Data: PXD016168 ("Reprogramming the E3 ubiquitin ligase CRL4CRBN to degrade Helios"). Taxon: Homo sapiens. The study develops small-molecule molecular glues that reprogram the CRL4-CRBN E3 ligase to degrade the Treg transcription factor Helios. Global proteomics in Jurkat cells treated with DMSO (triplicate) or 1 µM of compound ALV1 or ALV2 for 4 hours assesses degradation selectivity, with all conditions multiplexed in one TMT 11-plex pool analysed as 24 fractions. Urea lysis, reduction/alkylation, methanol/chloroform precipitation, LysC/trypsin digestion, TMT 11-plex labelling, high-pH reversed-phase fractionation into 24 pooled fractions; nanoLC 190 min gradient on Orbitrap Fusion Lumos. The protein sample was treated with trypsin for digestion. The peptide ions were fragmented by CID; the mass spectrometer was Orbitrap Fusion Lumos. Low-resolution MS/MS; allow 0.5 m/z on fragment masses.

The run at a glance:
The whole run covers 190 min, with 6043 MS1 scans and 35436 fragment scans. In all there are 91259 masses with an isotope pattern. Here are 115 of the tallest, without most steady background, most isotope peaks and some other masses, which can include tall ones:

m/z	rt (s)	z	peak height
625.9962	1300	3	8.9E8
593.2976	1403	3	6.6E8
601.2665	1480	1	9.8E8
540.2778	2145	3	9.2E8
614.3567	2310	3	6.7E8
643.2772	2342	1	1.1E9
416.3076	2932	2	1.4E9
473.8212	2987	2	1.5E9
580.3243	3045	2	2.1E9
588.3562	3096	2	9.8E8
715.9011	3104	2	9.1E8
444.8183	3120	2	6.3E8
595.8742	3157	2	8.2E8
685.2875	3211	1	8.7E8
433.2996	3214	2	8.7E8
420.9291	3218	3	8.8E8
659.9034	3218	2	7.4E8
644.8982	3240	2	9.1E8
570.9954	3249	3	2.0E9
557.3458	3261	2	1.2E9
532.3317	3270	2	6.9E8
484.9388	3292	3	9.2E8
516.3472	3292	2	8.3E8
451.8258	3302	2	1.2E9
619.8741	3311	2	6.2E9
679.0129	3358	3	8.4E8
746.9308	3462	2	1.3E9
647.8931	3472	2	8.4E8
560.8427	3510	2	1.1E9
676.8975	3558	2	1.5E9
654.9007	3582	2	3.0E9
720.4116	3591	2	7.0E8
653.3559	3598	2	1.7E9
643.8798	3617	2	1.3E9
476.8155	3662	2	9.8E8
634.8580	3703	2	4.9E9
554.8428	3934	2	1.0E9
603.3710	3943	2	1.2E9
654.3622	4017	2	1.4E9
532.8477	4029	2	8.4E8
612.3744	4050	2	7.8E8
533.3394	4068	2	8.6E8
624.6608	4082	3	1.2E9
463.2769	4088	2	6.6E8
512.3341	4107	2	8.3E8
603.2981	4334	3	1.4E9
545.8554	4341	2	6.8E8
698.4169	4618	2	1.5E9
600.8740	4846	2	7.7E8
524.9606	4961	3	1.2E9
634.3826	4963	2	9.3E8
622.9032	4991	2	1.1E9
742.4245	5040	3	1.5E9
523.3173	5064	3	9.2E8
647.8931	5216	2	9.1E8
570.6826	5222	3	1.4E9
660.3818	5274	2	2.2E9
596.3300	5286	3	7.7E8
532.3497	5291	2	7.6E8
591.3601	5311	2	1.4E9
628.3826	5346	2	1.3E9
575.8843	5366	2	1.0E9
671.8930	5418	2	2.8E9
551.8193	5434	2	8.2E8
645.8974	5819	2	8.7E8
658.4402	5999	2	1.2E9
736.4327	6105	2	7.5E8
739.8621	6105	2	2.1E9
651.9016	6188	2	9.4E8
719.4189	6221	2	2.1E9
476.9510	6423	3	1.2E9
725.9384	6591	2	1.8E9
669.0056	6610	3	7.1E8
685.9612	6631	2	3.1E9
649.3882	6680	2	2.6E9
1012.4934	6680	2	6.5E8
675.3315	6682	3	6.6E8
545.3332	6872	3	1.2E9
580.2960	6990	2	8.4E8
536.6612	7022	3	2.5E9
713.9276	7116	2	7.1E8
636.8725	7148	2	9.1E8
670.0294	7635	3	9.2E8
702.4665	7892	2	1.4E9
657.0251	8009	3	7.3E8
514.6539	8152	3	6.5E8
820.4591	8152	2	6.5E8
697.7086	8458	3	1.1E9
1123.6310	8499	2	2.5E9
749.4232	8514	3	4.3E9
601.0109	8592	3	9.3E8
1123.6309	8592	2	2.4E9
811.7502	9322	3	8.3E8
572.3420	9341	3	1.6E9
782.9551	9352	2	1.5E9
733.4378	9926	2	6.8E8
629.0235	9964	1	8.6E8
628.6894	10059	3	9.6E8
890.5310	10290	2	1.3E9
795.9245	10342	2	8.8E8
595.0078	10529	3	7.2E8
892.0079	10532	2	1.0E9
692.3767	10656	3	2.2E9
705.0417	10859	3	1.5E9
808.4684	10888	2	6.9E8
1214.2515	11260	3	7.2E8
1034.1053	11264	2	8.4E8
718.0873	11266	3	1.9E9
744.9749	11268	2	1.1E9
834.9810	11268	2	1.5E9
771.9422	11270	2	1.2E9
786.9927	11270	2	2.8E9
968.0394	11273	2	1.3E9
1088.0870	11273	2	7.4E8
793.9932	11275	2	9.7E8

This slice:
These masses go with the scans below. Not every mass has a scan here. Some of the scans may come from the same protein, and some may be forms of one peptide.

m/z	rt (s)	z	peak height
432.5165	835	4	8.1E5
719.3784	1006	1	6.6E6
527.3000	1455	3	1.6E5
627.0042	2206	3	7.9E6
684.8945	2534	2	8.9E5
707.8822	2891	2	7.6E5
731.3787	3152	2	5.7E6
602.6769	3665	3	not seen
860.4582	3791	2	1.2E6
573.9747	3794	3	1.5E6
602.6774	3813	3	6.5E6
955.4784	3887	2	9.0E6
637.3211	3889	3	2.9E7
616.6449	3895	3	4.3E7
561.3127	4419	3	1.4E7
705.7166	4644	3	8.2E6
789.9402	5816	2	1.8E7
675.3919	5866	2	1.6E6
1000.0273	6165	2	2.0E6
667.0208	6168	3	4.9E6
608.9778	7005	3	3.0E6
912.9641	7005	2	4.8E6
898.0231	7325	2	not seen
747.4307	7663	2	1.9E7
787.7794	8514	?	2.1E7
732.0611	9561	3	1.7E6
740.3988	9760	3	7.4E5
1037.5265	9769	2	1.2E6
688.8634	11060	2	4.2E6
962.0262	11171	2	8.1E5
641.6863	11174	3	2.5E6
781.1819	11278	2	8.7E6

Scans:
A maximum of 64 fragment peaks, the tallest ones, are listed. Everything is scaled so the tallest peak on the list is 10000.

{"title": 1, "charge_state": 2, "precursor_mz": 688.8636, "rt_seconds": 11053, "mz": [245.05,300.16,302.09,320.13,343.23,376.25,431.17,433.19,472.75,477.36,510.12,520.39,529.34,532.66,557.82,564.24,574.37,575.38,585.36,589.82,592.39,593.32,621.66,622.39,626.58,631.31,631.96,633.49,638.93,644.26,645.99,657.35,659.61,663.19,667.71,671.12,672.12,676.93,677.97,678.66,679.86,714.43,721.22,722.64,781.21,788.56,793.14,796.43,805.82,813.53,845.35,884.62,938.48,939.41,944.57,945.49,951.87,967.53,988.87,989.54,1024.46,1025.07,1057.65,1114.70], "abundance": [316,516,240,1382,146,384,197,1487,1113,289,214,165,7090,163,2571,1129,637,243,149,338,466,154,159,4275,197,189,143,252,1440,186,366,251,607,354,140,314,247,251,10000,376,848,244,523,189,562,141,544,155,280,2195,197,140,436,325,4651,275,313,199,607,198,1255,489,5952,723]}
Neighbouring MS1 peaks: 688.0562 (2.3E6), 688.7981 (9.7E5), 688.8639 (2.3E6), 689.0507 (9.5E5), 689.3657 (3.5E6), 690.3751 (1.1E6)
Candidate: [+229.1629]-LIEEVMIGED 0.99
Protein: T-complex protein 1 subunit beta (CCT2, P78371)
Annotated peaks:
y2-H2O	245.05
y3-H2O	302.09
y3	320.13
y4	433.19
y5	564.24
precursor-H2O 2+	679.86
b4	714.43
b5	813.53
b6	944.57
b6 M+1	945.49
b7	1057.65
b8	1114.70

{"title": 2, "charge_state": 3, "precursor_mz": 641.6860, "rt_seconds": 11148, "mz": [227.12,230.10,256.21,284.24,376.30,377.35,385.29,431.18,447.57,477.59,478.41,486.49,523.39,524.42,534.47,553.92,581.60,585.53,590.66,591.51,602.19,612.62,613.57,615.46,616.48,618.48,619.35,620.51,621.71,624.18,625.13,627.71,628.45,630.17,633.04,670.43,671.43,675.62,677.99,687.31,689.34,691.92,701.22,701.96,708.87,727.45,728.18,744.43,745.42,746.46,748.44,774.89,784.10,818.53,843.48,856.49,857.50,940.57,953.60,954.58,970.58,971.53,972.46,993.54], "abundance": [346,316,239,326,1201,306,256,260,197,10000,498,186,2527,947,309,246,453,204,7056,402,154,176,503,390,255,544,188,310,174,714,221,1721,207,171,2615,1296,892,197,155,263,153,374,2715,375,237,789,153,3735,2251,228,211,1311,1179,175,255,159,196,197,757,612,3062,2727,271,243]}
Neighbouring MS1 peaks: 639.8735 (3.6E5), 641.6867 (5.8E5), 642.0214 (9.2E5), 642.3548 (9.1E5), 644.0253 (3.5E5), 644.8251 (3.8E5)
Candidate: [+229.1629]-ANSLEPEPWFFK[+229.1629] 0.99
Protein: Tyrosine-protein kinase Lck (LCK, P06239)
Annotated peaks:
y1	376.30
y1 M+1	377.35
y5 2+	477.59
y2	523.39
y2 M+1	524.42
b8 2+	534.47
y7 2+	590.66
b4	615.46
b9 2+	627.71
y3	670.43
b10-H2O 2+	691.92
b10 2+	701.22
b5-NH3	727.45
b5	744.43
b5 M+1	745.42
b11 2+	774.89
y5	953.60
b7	970.58

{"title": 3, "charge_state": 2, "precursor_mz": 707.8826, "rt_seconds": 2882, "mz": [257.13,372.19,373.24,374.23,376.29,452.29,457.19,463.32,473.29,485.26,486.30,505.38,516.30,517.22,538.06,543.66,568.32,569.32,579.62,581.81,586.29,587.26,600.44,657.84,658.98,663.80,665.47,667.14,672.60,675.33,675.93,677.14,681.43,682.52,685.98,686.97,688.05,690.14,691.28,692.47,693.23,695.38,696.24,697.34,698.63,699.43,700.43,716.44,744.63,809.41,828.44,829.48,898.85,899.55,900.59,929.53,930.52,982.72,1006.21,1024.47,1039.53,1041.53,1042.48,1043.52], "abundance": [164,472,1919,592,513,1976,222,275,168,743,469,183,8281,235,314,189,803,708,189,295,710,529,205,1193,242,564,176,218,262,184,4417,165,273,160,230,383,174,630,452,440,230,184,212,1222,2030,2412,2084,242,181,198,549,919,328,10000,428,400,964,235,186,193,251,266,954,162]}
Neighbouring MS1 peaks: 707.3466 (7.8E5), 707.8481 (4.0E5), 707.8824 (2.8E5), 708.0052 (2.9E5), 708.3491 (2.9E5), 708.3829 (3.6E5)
Candidate: [+229.1629]-QIEALDPPM[+15.9949]R 0.30
Protein: TRAF-type zinc finger domain-containing protein 1 (TRAFD1, O14545), if the peptide is right
Annotated peaks:
y4	516.30
y4 M+1	517.22
b3	600.44
precursor-H2O 2+	698.63
b6	899.55
b6 M+1	900.59
y9-H2O	1039.53

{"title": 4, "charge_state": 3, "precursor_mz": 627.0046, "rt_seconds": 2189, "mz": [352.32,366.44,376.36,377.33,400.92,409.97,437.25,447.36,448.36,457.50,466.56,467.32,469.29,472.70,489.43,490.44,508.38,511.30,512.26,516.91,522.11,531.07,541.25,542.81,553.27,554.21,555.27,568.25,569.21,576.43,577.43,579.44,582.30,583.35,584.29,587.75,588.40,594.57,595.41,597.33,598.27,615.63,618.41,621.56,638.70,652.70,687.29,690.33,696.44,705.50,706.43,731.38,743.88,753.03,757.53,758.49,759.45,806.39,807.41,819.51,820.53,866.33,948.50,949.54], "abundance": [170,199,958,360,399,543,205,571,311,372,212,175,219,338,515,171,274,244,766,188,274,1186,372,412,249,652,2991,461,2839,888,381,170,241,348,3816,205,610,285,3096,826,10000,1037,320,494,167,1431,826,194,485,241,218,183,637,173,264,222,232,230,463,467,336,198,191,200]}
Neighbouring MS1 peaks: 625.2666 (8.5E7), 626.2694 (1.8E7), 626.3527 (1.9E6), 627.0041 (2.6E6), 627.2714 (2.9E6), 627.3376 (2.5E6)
Candidate: [+229.1629]-YNSHSLENESIK[+229.1629] 0.99
Protein: Myotubularin (MTM1, Q13496)
Annotated peaks:
y1	376.36
y2	489.43
y2 M+1	490.44
b7 2+	531.07
y3	576.43
y3 M+1	577.43
b9 2+	652.70
y4	705.50
y5	819.51

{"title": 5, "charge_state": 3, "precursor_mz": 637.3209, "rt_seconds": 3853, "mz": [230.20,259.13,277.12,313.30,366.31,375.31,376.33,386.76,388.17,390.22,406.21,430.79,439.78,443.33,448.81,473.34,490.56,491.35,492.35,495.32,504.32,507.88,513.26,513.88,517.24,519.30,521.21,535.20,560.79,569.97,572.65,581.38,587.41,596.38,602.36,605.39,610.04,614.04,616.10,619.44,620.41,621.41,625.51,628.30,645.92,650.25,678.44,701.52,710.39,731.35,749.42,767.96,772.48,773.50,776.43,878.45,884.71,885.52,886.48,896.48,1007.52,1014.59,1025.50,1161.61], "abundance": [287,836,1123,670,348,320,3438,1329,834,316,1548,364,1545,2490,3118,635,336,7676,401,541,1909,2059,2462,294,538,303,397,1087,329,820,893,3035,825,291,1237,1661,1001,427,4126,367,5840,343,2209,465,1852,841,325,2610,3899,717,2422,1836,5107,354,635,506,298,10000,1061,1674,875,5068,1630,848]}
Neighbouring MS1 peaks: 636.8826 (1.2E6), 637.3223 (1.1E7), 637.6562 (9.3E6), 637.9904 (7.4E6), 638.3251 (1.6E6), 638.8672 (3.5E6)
Candidate: [+229.1629]-EDINAIEM[+15.9949]EEDK[+229.1629] 0.99
Protein: RNA-binding protein 25 (RBM25, P49756)
Annotated peaks:
y4 2+	375.31
y1	376.33
b5 2+	386.76
b6 2+	443.33
y5 2+	448.81
y2-H2O	473.34
y2	491.35
y2 M+1	492.35
y6-H2O 2+	504.32
b7 2+	507.88
y6 2+	513.26
y7-H2O 2+	560.79
y7 2+	569.97
b8 2+	581.38
b3	587.41
y8-H2O 2+	596.38
y3-H2O	602.36
y8 2+	605.39
y3	620.41
y3 M+1	621.41
b9 2+	645.92
b4 or b10-H2O 2+	701.52
b10 2+	710.39
y4-H2O	731.35
y4	749.42
b5	772.48
b5 M+1	773.50
y11 2+	776.43
y5-H2O	878.45
b6	885.52
b6 M+1	886.48
y5	896.48
y6-H2O	1007.52
b7	1014.59
y6	1025.50
b8	1161.61

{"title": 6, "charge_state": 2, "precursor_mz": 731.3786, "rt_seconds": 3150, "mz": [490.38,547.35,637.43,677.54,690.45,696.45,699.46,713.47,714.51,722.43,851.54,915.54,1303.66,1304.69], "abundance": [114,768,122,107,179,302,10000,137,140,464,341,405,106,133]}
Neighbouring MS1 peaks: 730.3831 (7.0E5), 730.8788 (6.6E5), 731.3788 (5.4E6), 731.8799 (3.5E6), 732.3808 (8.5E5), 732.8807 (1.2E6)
Candidate: [+229.1629]-TTDMM[+15.9949]FGGK[+229.1629] 0.50; else [+229.1629]-TTDM[+15.9949]MFGGK[+229.1629] 0.40
Localization is not certain.
Protein: Adenosylhomocysteinase 3 (AHCYL2, Q96HN2)
Annotated peaks (first sequence):
y3	490.38
b3	547.35
precursor-H2O 2+	722.43
y6	915.54

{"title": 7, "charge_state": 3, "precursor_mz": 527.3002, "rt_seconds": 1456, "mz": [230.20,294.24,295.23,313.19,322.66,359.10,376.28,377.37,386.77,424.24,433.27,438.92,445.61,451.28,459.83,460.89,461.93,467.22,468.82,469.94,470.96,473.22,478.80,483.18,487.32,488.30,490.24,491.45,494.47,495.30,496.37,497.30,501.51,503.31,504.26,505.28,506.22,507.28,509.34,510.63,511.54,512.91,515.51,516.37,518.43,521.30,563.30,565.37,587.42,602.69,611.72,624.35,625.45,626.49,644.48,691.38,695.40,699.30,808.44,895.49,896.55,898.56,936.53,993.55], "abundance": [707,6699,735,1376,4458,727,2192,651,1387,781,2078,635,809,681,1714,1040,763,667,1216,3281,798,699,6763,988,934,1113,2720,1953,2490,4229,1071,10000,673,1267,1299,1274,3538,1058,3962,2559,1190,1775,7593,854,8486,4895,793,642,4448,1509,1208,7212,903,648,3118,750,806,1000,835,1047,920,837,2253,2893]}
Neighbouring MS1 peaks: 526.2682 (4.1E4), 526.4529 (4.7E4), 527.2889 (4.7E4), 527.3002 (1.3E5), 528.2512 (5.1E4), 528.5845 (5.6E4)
Candidate: [+229.1629]-EPPAPSQGPGGK[+229.1629] 0.99
Protein: mRNA export factor GLE1 (GLE1, Q53GS7)
Annotated peaks:
y4 2+	294.24
y5 2+	322.66
b1	359.10
y1	376.28
y1 M+1	377.37
y6 2+	386.77
y2	433.27
b7-H2O 2+	459.83
b7 2+	468.82
y3-NH3	473.22
y8 2+	478.80
b8-H2O 2+	488.30
y3	490.24
b8 2+	497.30
precursor-H2O 3+	521.30
y10 2+	563.30
b10-H2O 2+	565.37
y4	587.42
b4	624.35
b4 M+1	625.45
y5	644.48
b6	808.44
b7	936.53
b8	993.55

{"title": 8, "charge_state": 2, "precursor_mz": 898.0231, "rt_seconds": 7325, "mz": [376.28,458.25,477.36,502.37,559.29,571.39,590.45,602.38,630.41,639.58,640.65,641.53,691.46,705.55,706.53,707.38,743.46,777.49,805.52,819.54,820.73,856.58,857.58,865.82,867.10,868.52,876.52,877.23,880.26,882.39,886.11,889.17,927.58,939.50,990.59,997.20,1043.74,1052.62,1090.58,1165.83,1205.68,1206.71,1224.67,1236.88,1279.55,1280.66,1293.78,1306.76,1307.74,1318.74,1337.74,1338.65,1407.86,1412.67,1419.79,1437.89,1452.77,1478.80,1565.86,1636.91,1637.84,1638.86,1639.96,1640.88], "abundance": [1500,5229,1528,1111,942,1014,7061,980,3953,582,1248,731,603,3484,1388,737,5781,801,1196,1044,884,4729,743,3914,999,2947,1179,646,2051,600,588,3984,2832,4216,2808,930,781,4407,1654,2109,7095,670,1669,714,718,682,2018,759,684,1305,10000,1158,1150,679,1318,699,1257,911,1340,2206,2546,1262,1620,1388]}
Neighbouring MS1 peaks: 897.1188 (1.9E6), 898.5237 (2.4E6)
Candidate: [+229.1629]-SANGAILAYDITK[+229.1629] 0.99
Protein: Ras-related protein Rab-43 (RAB43, Q86YS6)
Annotated peaks:
y1	376.28
y2	477.36
b3	502.37
b4	559.29
y3	590.45
a5	602.38
b5	630.41
y4	705.55
y4 M+1	706.53
b6	743.46
b7	856.58
b7 M+1	857.58
y5	868.52
precursor-H2O 2+	889.17
b8	927.58
y6	939.50
y7	1052.62
b9	1090.58
y8	1165.83
b10	1205.68
b10 M+1	1206.71
y9	1236.88
y10	1293.78
b11	1318.74
y11	1407.86
b12	1419.79
y12	1478.80

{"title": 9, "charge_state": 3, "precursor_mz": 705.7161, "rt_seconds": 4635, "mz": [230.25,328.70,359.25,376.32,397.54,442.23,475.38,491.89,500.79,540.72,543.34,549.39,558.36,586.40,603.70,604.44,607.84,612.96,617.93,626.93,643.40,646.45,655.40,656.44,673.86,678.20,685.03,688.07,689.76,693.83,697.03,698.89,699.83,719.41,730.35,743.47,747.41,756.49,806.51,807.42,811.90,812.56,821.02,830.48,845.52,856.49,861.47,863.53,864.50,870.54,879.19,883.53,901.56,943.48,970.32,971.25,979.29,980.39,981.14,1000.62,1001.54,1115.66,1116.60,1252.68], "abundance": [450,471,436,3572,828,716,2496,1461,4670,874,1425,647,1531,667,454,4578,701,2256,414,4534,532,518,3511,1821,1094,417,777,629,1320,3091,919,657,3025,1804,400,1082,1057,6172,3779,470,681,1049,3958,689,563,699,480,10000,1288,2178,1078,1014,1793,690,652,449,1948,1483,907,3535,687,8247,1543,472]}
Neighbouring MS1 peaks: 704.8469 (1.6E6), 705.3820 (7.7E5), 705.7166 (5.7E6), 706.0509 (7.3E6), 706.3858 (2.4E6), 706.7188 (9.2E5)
Candidate: [+229.1629]-EALLSSAVDHGSDEVK[+229.1629] 0.99
Protein: T-complex protein 1 subunit beta (CCT2, P78371)
Annotated peaks:
y1	376.32
y2	475.38
b8 2+	500.79
b3	543.34
y8 2+ or b9 2+	558.36
y3	604.44
y9 2+	607.84
b10-H2O 2+	617.93
b10 2+	626.93
y10 2+	643.40
b11-H2O 2+	646.45
b11 2+	655.40
b12 2+	698.89
precursor-H2O 3+	699.83
y4	719.41
y12 2+	730.35
b5	743.47
b13-H2O 2+	747.41
b13 2+	756.49
y5	806.51
y5 M+1	807.42
b14-H2O 2+	811.90
b6-H2O	812.56
b14 2+	821.02
b6	830.48
y6-H2O	845.52
b15-H2O 2+	861.47
y6	863.53
y6 M+1	864.50
y15 2+	879.19
b7-H2O	883.53
b7	901.56
y7 or b8	1000.62
b9 or y8	1115.66
b10	1252.68

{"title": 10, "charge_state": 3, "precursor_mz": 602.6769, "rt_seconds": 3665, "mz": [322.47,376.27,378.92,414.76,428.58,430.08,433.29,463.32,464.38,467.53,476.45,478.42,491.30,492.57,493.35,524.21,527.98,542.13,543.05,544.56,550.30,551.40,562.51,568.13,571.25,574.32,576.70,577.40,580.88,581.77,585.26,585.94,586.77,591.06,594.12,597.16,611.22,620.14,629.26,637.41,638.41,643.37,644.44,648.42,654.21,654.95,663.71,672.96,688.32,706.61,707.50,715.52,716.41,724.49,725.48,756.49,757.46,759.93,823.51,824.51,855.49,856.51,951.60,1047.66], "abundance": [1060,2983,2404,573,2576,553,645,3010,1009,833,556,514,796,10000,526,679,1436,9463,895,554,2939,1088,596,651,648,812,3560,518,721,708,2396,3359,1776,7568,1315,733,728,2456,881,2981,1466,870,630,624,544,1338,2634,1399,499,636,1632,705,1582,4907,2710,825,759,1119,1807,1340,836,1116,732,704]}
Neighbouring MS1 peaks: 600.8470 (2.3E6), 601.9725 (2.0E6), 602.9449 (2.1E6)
Candidate: [+229.1629]-EFHIVQVSSSSK[+229.1629] 0.99
Protein: Trafficking protein particle complex subunit 8 (TRAPPC8, Q9Y2L5)
Annotated peaks:
b3 2+	322.47
y1	376.27
b4 2+	378.92
y2	463.32
y2 M+1	464.38
y7 2+	476.45
b6 2+	492.57
b7 2+	542.13
y3	550.30
y3 M+1	551.40
b8 2+	585.26
y4	637.41
y4 M+1	638.41
b3	643.37
y5 or y11 2+	724.49
b4	756.49
y6	823.51
b5	855.49
y7	951.60

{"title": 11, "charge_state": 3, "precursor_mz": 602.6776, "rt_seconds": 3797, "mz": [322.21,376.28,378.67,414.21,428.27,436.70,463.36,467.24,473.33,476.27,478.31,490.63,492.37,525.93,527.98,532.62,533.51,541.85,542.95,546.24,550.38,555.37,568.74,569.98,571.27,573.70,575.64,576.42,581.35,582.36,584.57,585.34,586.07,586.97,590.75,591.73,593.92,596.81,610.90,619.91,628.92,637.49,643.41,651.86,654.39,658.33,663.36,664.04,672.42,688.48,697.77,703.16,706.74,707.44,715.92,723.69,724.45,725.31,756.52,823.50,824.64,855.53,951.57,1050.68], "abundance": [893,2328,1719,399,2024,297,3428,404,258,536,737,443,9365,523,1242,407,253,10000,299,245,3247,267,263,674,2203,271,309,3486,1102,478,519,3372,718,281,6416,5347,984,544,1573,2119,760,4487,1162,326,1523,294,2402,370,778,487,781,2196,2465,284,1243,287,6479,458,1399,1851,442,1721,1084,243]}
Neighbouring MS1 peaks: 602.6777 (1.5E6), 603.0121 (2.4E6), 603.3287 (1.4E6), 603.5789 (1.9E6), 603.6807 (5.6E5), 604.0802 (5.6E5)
Same precursor as scan 10, but 2 min later. Recurring here: scan 10's b8 2+, y1, y2, y3, y4, y6, y7 and y7 2+.
Candidate: [+229.1629]-EFHIVQVSSSSK[+229.1629] 0.99
Protein: Trafficking protein particle complex subunit 8 (TRAPPC8, Q9Y2L5)
Annotated peaks:
b3 2+	322.21
y1	376.28
b4 2+	378.67
b5 2+	428.27
y2	463.36
y7 2+	476.27
a2	478.31
b6 2+	492.37
y8 2+	525.93
b7 2+	541.85
y3	550.38
b8-H2O 2+	576.42
b8 2+	585.34
b9-H2O 2+	619.91
b9 2+	628.92
y4	637.49
b3	643.41
b10-H2O 2+	663.36
b10 2+	672.42
y5	724.45
y5 M+1	725.31
b4	756.52
y6	823.50
y6 M+1	824.64
b5	855.53
y7	951.57
y8	1050.68

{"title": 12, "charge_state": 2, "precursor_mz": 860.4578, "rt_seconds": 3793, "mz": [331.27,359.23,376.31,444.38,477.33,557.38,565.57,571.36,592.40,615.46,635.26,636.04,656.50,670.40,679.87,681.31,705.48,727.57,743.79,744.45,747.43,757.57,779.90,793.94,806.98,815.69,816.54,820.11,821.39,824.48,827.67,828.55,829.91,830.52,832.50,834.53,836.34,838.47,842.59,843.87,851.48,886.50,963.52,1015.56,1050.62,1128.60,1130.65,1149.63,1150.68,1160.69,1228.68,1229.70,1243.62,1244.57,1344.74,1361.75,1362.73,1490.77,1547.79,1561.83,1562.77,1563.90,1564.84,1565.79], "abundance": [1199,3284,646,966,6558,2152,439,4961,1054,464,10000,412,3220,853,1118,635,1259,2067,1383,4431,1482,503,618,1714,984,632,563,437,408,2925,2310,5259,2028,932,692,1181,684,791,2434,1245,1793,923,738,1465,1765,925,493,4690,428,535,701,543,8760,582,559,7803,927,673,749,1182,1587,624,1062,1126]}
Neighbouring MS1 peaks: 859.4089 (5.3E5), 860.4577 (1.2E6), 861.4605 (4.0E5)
Candidate: [+229.1629]-EPDVSEELDTK[+229.1629] 0.99
Protein: Protein mono-ADP-ribosyltransferase PARP14 (PARP14, Q460N5)
Annotated peaks:
a1	331.27
b1	359.23
y1	376.31
y2	477.33
b3	571.36
y3	592.40
b4	670.40
y10 2+	681.31
y4	705.48
b5	757.57
y5	834.53
precursor-H2O 2+	851.48
b6	886.50
y6	963.52
b7	1015.56
y7	1050.62
b8	1128.60
y8	1149.63
y8 M+1	1150.68
b9	1243.62
b9 M+1	1244.57
y10	1361.75
y10 M+1	1362.73

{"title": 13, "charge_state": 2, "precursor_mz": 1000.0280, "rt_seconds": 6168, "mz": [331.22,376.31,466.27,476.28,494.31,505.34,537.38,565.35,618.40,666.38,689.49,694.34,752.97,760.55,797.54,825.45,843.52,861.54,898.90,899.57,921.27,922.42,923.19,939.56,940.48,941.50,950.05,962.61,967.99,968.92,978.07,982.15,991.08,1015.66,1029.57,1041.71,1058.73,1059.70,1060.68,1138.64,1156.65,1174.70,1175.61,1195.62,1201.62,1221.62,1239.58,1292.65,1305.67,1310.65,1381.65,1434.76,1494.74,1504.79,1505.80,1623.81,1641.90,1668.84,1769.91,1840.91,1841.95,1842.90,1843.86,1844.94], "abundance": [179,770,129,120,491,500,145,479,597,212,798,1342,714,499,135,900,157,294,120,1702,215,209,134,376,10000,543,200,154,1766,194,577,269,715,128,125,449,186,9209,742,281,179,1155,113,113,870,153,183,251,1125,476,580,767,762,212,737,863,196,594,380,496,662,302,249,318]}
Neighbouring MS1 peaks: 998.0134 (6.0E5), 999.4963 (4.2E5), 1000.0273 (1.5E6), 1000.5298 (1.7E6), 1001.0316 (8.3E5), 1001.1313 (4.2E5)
Candidate: [+229.1629]-TYAEMDPTTAALEK[+229.1629] 0.99
Protein: Histone acetyltransferase KAT8 (KAT8, Q9H7Z6)
Annotated peaks:
b1	331.22
y1	376.31
a2	466.27
b2-H2O	476.28
b2	494.31
y2	505.34
a3	537.38
b3	565.35
y3	618.40
a4	666.38
y4	689.49
b4	694.34
y5	760.55
b5	825.45
y6-H2O	843.52
y6	861.54
b6	940.48
b6 M+1	941.50
precursor-H2O 2+	991.08
y8-H2O	1041.71
y8	1059.70
y8 M+1	1060.68
b8	1138.64
y9-H2O	1156.65
y9	1174.70
y9 M+1	1175.61
b9-H2O	1221.62
b9	1239.58
b10-H2O	1292.65
y10	1305.67
b10	1310.65
b11	1381.65
y11	1434.76
b12	1494.74
y12	1505.80
b13	1623.81
y13	1668.84

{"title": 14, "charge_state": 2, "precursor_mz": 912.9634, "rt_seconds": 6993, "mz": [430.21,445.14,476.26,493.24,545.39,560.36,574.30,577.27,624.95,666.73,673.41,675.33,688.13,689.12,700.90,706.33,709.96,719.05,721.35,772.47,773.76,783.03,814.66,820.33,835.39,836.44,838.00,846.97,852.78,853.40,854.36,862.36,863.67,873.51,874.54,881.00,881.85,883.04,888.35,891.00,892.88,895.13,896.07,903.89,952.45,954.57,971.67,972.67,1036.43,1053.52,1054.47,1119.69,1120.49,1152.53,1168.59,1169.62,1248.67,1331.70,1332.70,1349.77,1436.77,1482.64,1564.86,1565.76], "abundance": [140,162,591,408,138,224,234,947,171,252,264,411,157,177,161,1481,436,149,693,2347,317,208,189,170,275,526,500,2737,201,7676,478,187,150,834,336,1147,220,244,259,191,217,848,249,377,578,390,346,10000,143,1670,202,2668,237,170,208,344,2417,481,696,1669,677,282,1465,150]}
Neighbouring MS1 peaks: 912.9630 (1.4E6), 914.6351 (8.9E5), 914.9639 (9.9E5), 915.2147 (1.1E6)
Candidate: [+229.1629]-LSDQVTVFETSQQN 0.99
Protein: Trafficking protein particle complex subunit 8 (TRAPPC8, Q9Y2L5)
Annotated peaks:
y4	476.26
y5-NH3	560.36
y5	577.27
b4	673.41
y6	706.33
b5	772.47
y7-H2O	835.39
y7-NH3	836.44
y7	853.40
y7 M+1	854.36
b6	873.51
b6 M+1	874.54
precursor-H2O 2+	903.89
y8	952.45
b7-H2O	954.57
b7	972.67
y9	1053.52
y9 M+1	1054.47
b8	1119.69
b9	1248.67
b10-H2O	1331.70
b10-NH3	1332.70
b10	1349.77
b11	1436.77
y13	1482.64
b12	1564.86
b12 M+1	1565.76

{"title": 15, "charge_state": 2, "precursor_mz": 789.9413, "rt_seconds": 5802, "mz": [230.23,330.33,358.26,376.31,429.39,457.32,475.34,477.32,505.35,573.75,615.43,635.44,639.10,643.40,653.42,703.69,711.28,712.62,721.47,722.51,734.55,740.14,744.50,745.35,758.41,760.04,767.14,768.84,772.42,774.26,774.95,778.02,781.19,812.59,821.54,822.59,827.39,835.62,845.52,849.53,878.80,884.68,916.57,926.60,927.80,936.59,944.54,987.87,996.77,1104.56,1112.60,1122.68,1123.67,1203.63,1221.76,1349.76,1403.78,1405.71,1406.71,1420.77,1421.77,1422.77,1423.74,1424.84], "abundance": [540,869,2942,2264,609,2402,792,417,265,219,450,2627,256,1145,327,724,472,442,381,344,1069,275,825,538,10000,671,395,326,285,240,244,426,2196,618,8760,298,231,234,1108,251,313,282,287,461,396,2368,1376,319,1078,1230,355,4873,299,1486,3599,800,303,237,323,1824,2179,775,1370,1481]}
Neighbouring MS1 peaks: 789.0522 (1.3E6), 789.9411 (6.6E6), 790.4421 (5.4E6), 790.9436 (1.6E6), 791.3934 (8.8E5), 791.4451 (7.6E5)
Candidate: [+229.1629]-QVWDSVC[+57.0215]VK[+229.1629] 0.99
Protein: Protein mono-ADP-ribosyltransferase PARP14 (PARP14, Q460N5)
Annotated peaks:
a1	330.33
b1	358.26
y1	376.31
a2	429.39
b2	457.32
y2	475.34
a3	615.43
y3	635.44
b3	643.40
y4	734.55
b4	758.41
precursor-H2O 2+	781.19
y5	821.54
y5 M+1	822.59
b5-H2O	827.39
b5	845.52
a6	916.57
b6-H2O	926.60
y6	936.59
b6	944.54
b7	1104.56
y7	1122.68
y7 M+1	1123.67
b8	1203.63
y8	1221.76

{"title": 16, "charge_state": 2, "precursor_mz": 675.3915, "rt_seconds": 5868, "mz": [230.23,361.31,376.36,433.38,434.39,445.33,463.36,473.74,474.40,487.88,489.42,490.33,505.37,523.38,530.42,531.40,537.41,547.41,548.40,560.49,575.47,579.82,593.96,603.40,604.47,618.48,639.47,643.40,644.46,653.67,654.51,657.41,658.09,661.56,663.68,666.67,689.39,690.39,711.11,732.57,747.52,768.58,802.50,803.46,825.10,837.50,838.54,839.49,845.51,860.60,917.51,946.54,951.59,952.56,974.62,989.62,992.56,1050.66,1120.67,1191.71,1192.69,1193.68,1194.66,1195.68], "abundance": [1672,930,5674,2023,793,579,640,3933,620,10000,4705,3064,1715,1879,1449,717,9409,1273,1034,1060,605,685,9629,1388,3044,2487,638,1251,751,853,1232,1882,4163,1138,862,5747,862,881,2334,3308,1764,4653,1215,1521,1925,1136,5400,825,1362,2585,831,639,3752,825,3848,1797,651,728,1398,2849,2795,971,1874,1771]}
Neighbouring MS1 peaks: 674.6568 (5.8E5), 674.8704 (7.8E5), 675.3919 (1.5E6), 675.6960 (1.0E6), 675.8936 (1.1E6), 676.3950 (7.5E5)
Candidate: [+229.1629]-MELEIEK[+229.1629] 0.99
Protein: Protein hinderin (KIAA1328, Q86T90)
Annotated peaks:
b1	361.31
y1	376.36
y2	505.37
a3	575.47
b3	603.40
y3	618.48
precursor-H2O 2+	666.67
b4	732.57
y4	747.52
b5	845.51
y5	860.60
a6	946.54
b6	974.62
y6	989.62

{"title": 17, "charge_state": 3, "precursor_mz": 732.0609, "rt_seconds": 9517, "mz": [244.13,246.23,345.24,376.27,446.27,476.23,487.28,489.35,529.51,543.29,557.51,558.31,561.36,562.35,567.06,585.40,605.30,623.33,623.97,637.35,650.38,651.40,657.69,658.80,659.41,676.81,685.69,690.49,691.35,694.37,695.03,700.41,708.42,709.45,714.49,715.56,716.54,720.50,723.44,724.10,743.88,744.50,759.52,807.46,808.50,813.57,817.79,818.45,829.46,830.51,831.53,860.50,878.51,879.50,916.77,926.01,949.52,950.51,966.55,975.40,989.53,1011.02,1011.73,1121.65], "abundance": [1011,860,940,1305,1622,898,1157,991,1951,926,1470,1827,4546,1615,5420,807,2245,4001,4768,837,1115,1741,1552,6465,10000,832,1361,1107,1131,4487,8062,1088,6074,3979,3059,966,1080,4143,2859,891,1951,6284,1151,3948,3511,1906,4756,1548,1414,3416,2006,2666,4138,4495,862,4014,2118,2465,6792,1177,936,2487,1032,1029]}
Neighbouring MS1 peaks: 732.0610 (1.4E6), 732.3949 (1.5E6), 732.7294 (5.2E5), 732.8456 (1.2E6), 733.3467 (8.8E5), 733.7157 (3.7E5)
Candidate: [+229.1629]-QAGATTASTGGLAAVFDTVAR 0.99
Protein: Phosphatidylinositol N-acetylglucosaminyltransferase subunit Q (PIGQ, Q9BRB3)
Annotated peaks:
y2	246.23
y3	345.24
y4	446.27
y5-H2O	543.29
b4	557.51
y5	561.36
y5 M+1	562.35
b11 2+	567.06
b12 2+	623.33
b13 2+	658.80
y6-NH3	691.35
b14 2+	694.37
y6	708.42
b15 2+	743.88
b6	759.52
y7	807.46
b16 2+	817.79
b7	830.51
b7 M+1	831.53
y8-H2O	860.50
y8	878.51
y9	949.52
b19 2+	975.40

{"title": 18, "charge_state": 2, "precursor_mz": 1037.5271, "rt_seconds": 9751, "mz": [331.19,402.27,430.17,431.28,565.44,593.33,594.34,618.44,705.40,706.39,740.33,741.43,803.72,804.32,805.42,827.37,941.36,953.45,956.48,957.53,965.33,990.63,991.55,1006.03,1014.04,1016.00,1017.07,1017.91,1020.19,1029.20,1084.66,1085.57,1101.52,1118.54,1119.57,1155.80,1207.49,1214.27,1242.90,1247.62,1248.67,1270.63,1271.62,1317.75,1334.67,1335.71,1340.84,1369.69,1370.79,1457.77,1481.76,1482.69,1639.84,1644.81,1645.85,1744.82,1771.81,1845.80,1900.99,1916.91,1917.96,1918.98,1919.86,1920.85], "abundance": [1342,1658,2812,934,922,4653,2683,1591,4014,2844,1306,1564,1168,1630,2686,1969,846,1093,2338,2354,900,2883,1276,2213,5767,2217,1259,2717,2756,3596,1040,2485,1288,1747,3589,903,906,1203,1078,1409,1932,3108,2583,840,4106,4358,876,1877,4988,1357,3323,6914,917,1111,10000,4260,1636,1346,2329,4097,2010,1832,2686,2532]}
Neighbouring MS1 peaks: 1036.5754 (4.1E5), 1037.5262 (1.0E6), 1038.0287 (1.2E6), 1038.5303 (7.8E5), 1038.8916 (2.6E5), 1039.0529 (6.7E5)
Candidate: [+229.1629]-TVYFSEQWVSSLNER 0.99
Protein: Kinesin-like protein KIF11 (KIF11, P52732)
Annotated peaks:
b1	331.19
a2	402.27
b2	430.17
b2 M+1	431.28
a3	565.44
b3	593.33
y5	618.44
y6	705.40
b4	740.33
y12 2+	741.43
y7	804.32
b5	827.37
b6	956.48
y8	990.63
y8 M+1	991.55
b7	1084.66
y9-NH3	1101.52
y9	1118.54
y10	1247.62
b8	1270.63
b8 M+1	1271.62
y11	1334.67
b9	1369.69
y12	1481.76
b12-NH3	1639.84
y13	1644.81

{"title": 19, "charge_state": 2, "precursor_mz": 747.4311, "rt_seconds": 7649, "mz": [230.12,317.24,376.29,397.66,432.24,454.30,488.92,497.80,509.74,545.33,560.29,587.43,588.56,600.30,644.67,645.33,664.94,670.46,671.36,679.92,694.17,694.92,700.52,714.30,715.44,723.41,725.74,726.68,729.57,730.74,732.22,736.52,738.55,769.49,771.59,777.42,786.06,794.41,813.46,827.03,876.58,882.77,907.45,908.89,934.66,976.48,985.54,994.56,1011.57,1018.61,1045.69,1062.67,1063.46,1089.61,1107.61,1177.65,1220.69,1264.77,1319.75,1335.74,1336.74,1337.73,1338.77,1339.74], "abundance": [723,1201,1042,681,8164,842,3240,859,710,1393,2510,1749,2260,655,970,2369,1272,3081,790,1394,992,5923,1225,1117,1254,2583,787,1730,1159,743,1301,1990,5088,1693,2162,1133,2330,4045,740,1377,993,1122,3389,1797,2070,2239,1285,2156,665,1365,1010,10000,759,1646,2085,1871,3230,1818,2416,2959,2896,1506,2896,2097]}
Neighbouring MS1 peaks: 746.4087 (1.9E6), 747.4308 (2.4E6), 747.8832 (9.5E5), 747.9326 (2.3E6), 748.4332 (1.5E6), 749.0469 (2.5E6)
Candidate: [+229.1629]-SDQYAISLIVR 0.99
Protein: WD repeat and coiled-coil-containing protein (WDCP, Q9H6R7)
Annotated peaks:
b1	317.24
b2	432.24
b3	560.29
y5	587.43
y6	700.52
b4	723.41
precursor-H2O 2+	738.55
y7	771.59
b5-NH3	777.42
b5	794.41
b6	907.45
y8	934.66
b7-H2O	976.48
b7	994.56
y9	1062.67
b8-H2O	1089.61
b8	1107.61
y10	1177.65
b9	1220.69
b10	1319.75

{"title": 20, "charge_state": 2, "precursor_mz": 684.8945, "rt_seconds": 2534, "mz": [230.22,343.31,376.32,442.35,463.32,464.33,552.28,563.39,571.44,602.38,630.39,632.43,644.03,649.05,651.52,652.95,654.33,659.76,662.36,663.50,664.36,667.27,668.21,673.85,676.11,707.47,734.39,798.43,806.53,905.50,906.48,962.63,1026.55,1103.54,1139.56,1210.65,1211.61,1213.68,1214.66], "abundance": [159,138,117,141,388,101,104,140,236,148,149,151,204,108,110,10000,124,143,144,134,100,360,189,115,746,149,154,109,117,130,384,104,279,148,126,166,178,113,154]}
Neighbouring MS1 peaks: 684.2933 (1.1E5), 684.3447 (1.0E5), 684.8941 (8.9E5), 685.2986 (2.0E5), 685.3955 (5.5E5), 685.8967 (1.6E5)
Candidate: [+229.1629]-AYVVEDSK[+229.1629] 0.80; else [+229.1629]-IVEM[+15.9949]STSK[+229.1629] 0.10
More than one sequence is compatible with the scan.
Protein: Trafficking protein particle complex subunit 8 (TRAPPC8, Q9Y2L5), if the peptide is right
Annotated peaks (first sequence):
y1	376.32
y2	463.32
precursor-H2O 2+	676.11
b6	906.48

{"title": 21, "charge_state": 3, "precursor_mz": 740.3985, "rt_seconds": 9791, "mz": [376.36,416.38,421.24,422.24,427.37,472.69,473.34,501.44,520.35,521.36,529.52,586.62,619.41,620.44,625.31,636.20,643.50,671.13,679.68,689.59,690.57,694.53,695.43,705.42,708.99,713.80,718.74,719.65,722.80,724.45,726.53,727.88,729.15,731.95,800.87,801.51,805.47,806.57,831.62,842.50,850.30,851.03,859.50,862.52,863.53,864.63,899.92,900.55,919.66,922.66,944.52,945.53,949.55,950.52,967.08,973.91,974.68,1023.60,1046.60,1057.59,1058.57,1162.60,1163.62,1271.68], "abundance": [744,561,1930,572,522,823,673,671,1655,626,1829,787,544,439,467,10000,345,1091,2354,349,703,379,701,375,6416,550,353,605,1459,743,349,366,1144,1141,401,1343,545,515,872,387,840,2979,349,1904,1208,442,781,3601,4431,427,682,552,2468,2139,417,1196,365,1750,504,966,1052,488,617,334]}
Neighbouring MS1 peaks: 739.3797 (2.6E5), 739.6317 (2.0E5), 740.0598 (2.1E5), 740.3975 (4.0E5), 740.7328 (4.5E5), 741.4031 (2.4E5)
Candidate: [+229.1629]-NQAQC[+57.0215]LINVSGDAVVFVR 0.90
Protein: C2 domain-containing protein 5 (C2CD5, Q86YS7)
Annotated peaks:
y3	421.24
y3 M+1	422.24
y4	520.35
y4 M+1	521.36
b7 2+	529.52
y5	619.41
b9 2+	636.20
b10 2+	679.68
y6	690.57
y7	805.47
b14 2+	850.30
y8	862.52
y8 M+1	863.53
b6	944.52
y9	949.55
b16 2+	973.91
b7	1057.59
y11	1162.60

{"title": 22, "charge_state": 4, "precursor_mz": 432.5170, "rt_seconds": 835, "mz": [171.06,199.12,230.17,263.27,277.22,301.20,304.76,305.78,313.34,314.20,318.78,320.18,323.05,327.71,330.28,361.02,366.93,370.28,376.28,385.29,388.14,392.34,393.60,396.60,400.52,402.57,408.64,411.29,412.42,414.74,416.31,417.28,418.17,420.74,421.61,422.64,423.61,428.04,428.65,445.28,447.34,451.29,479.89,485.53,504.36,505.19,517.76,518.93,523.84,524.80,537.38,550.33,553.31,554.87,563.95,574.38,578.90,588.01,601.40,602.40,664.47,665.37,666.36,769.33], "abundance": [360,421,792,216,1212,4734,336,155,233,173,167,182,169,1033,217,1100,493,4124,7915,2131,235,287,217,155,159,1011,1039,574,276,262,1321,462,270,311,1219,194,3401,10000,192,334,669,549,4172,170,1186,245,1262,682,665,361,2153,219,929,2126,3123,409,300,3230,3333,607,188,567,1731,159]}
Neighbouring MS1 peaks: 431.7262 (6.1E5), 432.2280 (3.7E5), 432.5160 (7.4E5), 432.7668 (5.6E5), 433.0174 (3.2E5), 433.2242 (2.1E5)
Candidate: [+229.1629]-SVHTDK[+229.1629]PGAK[+229.1629] 0.99
Protein: Protein mono-ADP-ribosyltransferase PARP14 (PARP14, Q460N5)
Annotated peaks:
b3 2+	277.22
y4 2+	301.20
b4 2+	327.71
y1	376.28
b5 2+	385.29
b7 3+	408.64
b2	416.31
b2 M+1	417.28
precursor-H2O 4+	428.04
y2	447.34
y5 2+	479.89
y3	504.36
y3 M+1	505.19
y6 2+	537.38
b3	553.31
b6-H2O 2+	554.87
b6 2+	563.95
y7 2+	588.01
y4	601.40
y4 M+1	602.40

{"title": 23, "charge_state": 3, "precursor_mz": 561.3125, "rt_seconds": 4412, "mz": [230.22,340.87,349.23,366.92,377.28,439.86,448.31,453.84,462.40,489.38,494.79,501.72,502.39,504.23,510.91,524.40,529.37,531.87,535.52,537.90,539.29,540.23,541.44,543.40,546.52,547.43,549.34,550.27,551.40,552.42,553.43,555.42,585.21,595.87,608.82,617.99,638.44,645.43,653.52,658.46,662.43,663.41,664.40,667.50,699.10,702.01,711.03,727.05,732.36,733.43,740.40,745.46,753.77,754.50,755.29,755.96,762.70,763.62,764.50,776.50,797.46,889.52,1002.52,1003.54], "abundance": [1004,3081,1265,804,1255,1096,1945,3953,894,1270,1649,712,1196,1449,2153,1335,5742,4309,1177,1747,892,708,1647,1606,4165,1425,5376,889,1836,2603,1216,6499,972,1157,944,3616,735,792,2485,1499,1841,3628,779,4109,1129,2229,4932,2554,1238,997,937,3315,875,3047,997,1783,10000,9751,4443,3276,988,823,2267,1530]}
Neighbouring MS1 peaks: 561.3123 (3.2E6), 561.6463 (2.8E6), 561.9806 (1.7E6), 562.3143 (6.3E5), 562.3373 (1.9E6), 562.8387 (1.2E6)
Candidate: [+229.1629]-FFRPENITVSSR 0.99
Protein: Trafficking protein particle complex subunit 8 (TRAPPC8, Q9Y2L5)
Annotated peaks:
b3 2+	340.87
y3	349.23
b1	377.28
y4	448.31
b6 2+	510.91
b2	524.40
y5	549.34
y5 M+1	550.27
precursor-H2O 3+	555.42
b8 2+	617.99
y6-NH3	645.43
y11 2+	653.52
b9-H2O 2+	658.46
y6	662.43
b3-NH3	663.41
b3-NH3 M+1	664.40
b9 2+	667.50
b10-H2O 2+	702.01
b10 2+	711.03
b11-H2O 2+	745.46
b11 2+	754.50
y7	776.50
b5-NH3	889.52
y9	1002.52
y9 M+1	1003.54

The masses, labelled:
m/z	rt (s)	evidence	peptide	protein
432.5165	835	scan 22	[+229.1629]-SVHTDK[+229.1629]PGAK[+229.1629]	PARP14
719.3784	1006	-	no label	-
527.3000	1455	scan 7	[+229.1629]-EPPAPSQGPGGK[+229.1629]	GLE1
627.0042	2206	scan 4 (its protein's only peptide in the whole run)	[+229.1629]-YNSHSLENESIK[+229.1629]	MTM1 (rests on one peptide)
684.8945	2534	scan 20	[+229.1629]-AYVVEDSK[+229.1629] (uncertain)	TRAPPC8, if the peptide is right
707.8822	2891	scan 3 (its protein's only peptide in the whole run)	[+229.1629]-QIEALDPPM[+15.9949]R (only a guess)	TRAFD1, if the peptide is right (rests on one peptide)
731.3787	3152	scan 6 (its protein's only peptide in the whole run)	[+229.1629]-TTDMM[+15.9949]FGGK[+229.1629] (site uncertain)	AHCYL2 (rests on one peptide)
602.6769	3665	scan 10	[+229.1629]-EFHIVQVSSSSK[+229.1629]	TRAPPC8
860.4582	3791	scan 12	[+229.1629]-EPDVSEELDTK[+229.1629]	PARP14
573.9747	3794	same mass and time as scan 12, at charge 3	[+229.1629]-EPDVSEELDTK[+229.1629]	PARP14
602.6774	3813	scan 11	[+229.1629]-EFHIVQVSSSSK[+229.1629]	TRAPPC8
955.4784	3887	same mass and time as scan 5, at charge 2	[+229.1629]-EDINAIEM[+15.9949]EEDK[+229.1629]	RBM25
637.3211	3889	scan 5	[+229.1629]-EDINAIEM[+15.9949]EEDK[+229.1629]	RBM25
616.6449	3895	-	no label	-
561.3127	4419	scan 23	[+229.1629]-FFRPENITVSSR	TRAPPC8
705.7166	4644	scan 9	[+229.1629]-EALLSSAVDHGSDEVK[+229.1629]	CCT2
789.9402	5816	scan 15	[+229.1629]-QVWDSVC[+57.0215]VK[+229.1629]	PARP14
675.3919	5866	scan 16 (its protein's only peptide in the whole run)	[+229.1629]-MELEIEK[+229.1629]	KIAA1328 (rests on one peptide)
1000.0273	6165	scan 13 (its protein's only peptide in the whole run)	[+229.1629]-TYAEMDPTTAALEK[+229.1629]	KAT8 (rests on one peptide)
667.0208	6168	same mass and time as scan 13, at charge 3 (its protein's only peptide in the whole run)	[+229.1629]-TYAEMDPTTAALEK[+229.1629]	KAT8 (rests on one peptide)
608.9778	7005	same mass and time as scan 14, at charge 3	[+229.1629]-LSDQVTVFETSQQN	TRAPPC8
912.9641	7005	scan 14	[+229.1629]-LSDQVTVFETSQQN	TRAPPC8
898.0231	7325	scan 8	[+229.1629]-SANGAILAYDITK[+229.1629]	RAB43
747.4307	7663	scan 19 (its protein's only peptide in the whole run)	[+229.1629]-SDQYAISLIVR	WDCP (rests on one peptide)
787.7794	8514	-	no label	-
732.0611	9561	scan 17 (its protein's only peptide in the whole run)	[+229.1629]-QAGATTASTGGLAAVFDTVAR	PIGQ (rests on one peptide)
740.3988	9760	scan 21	[+229.1629]-NQAQC[+57.0215]LINVSGDAVVFVR	C2CD5
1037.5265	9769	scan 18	[+229.1629]-TVYFSEQWVSSLNER	KIF11
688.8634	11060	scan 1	[+229.1629]-LIEEVMIGED	CCT2
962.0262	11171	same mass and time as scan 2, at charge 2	[+229.1629]-ANSLEPEPWFFK[+229.1629]	LCK
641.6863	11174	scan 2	[+229.1629]-ANSLEPEPWFFK[+229.1629]	LCK
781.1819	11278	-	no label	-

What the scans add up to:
- Scans 1 and 9: 2 peptides of T-complex protein 1 subunit beta (CCT2, P78371). These scans cover residues 139-154 and 348-357 of its 535 residues.
- Scans 10, 11, 14 and 23: 3 peptides of Trafficking protein particle complex subunit 8 (TRAPPC8, Q9Y2L5). These scans cover residues 1119-1130, 1289-1300 and 1411-1424 of its 1435 residues. Scan 20 may belong here too.
- Scans 12, 15 and 22: 3 peptides of Protein mono-ADP-ribosyltransferase PARP14 (PARP14, Q460N5). These scans cover residues 117-127 and 733-751 of its 1801 residues.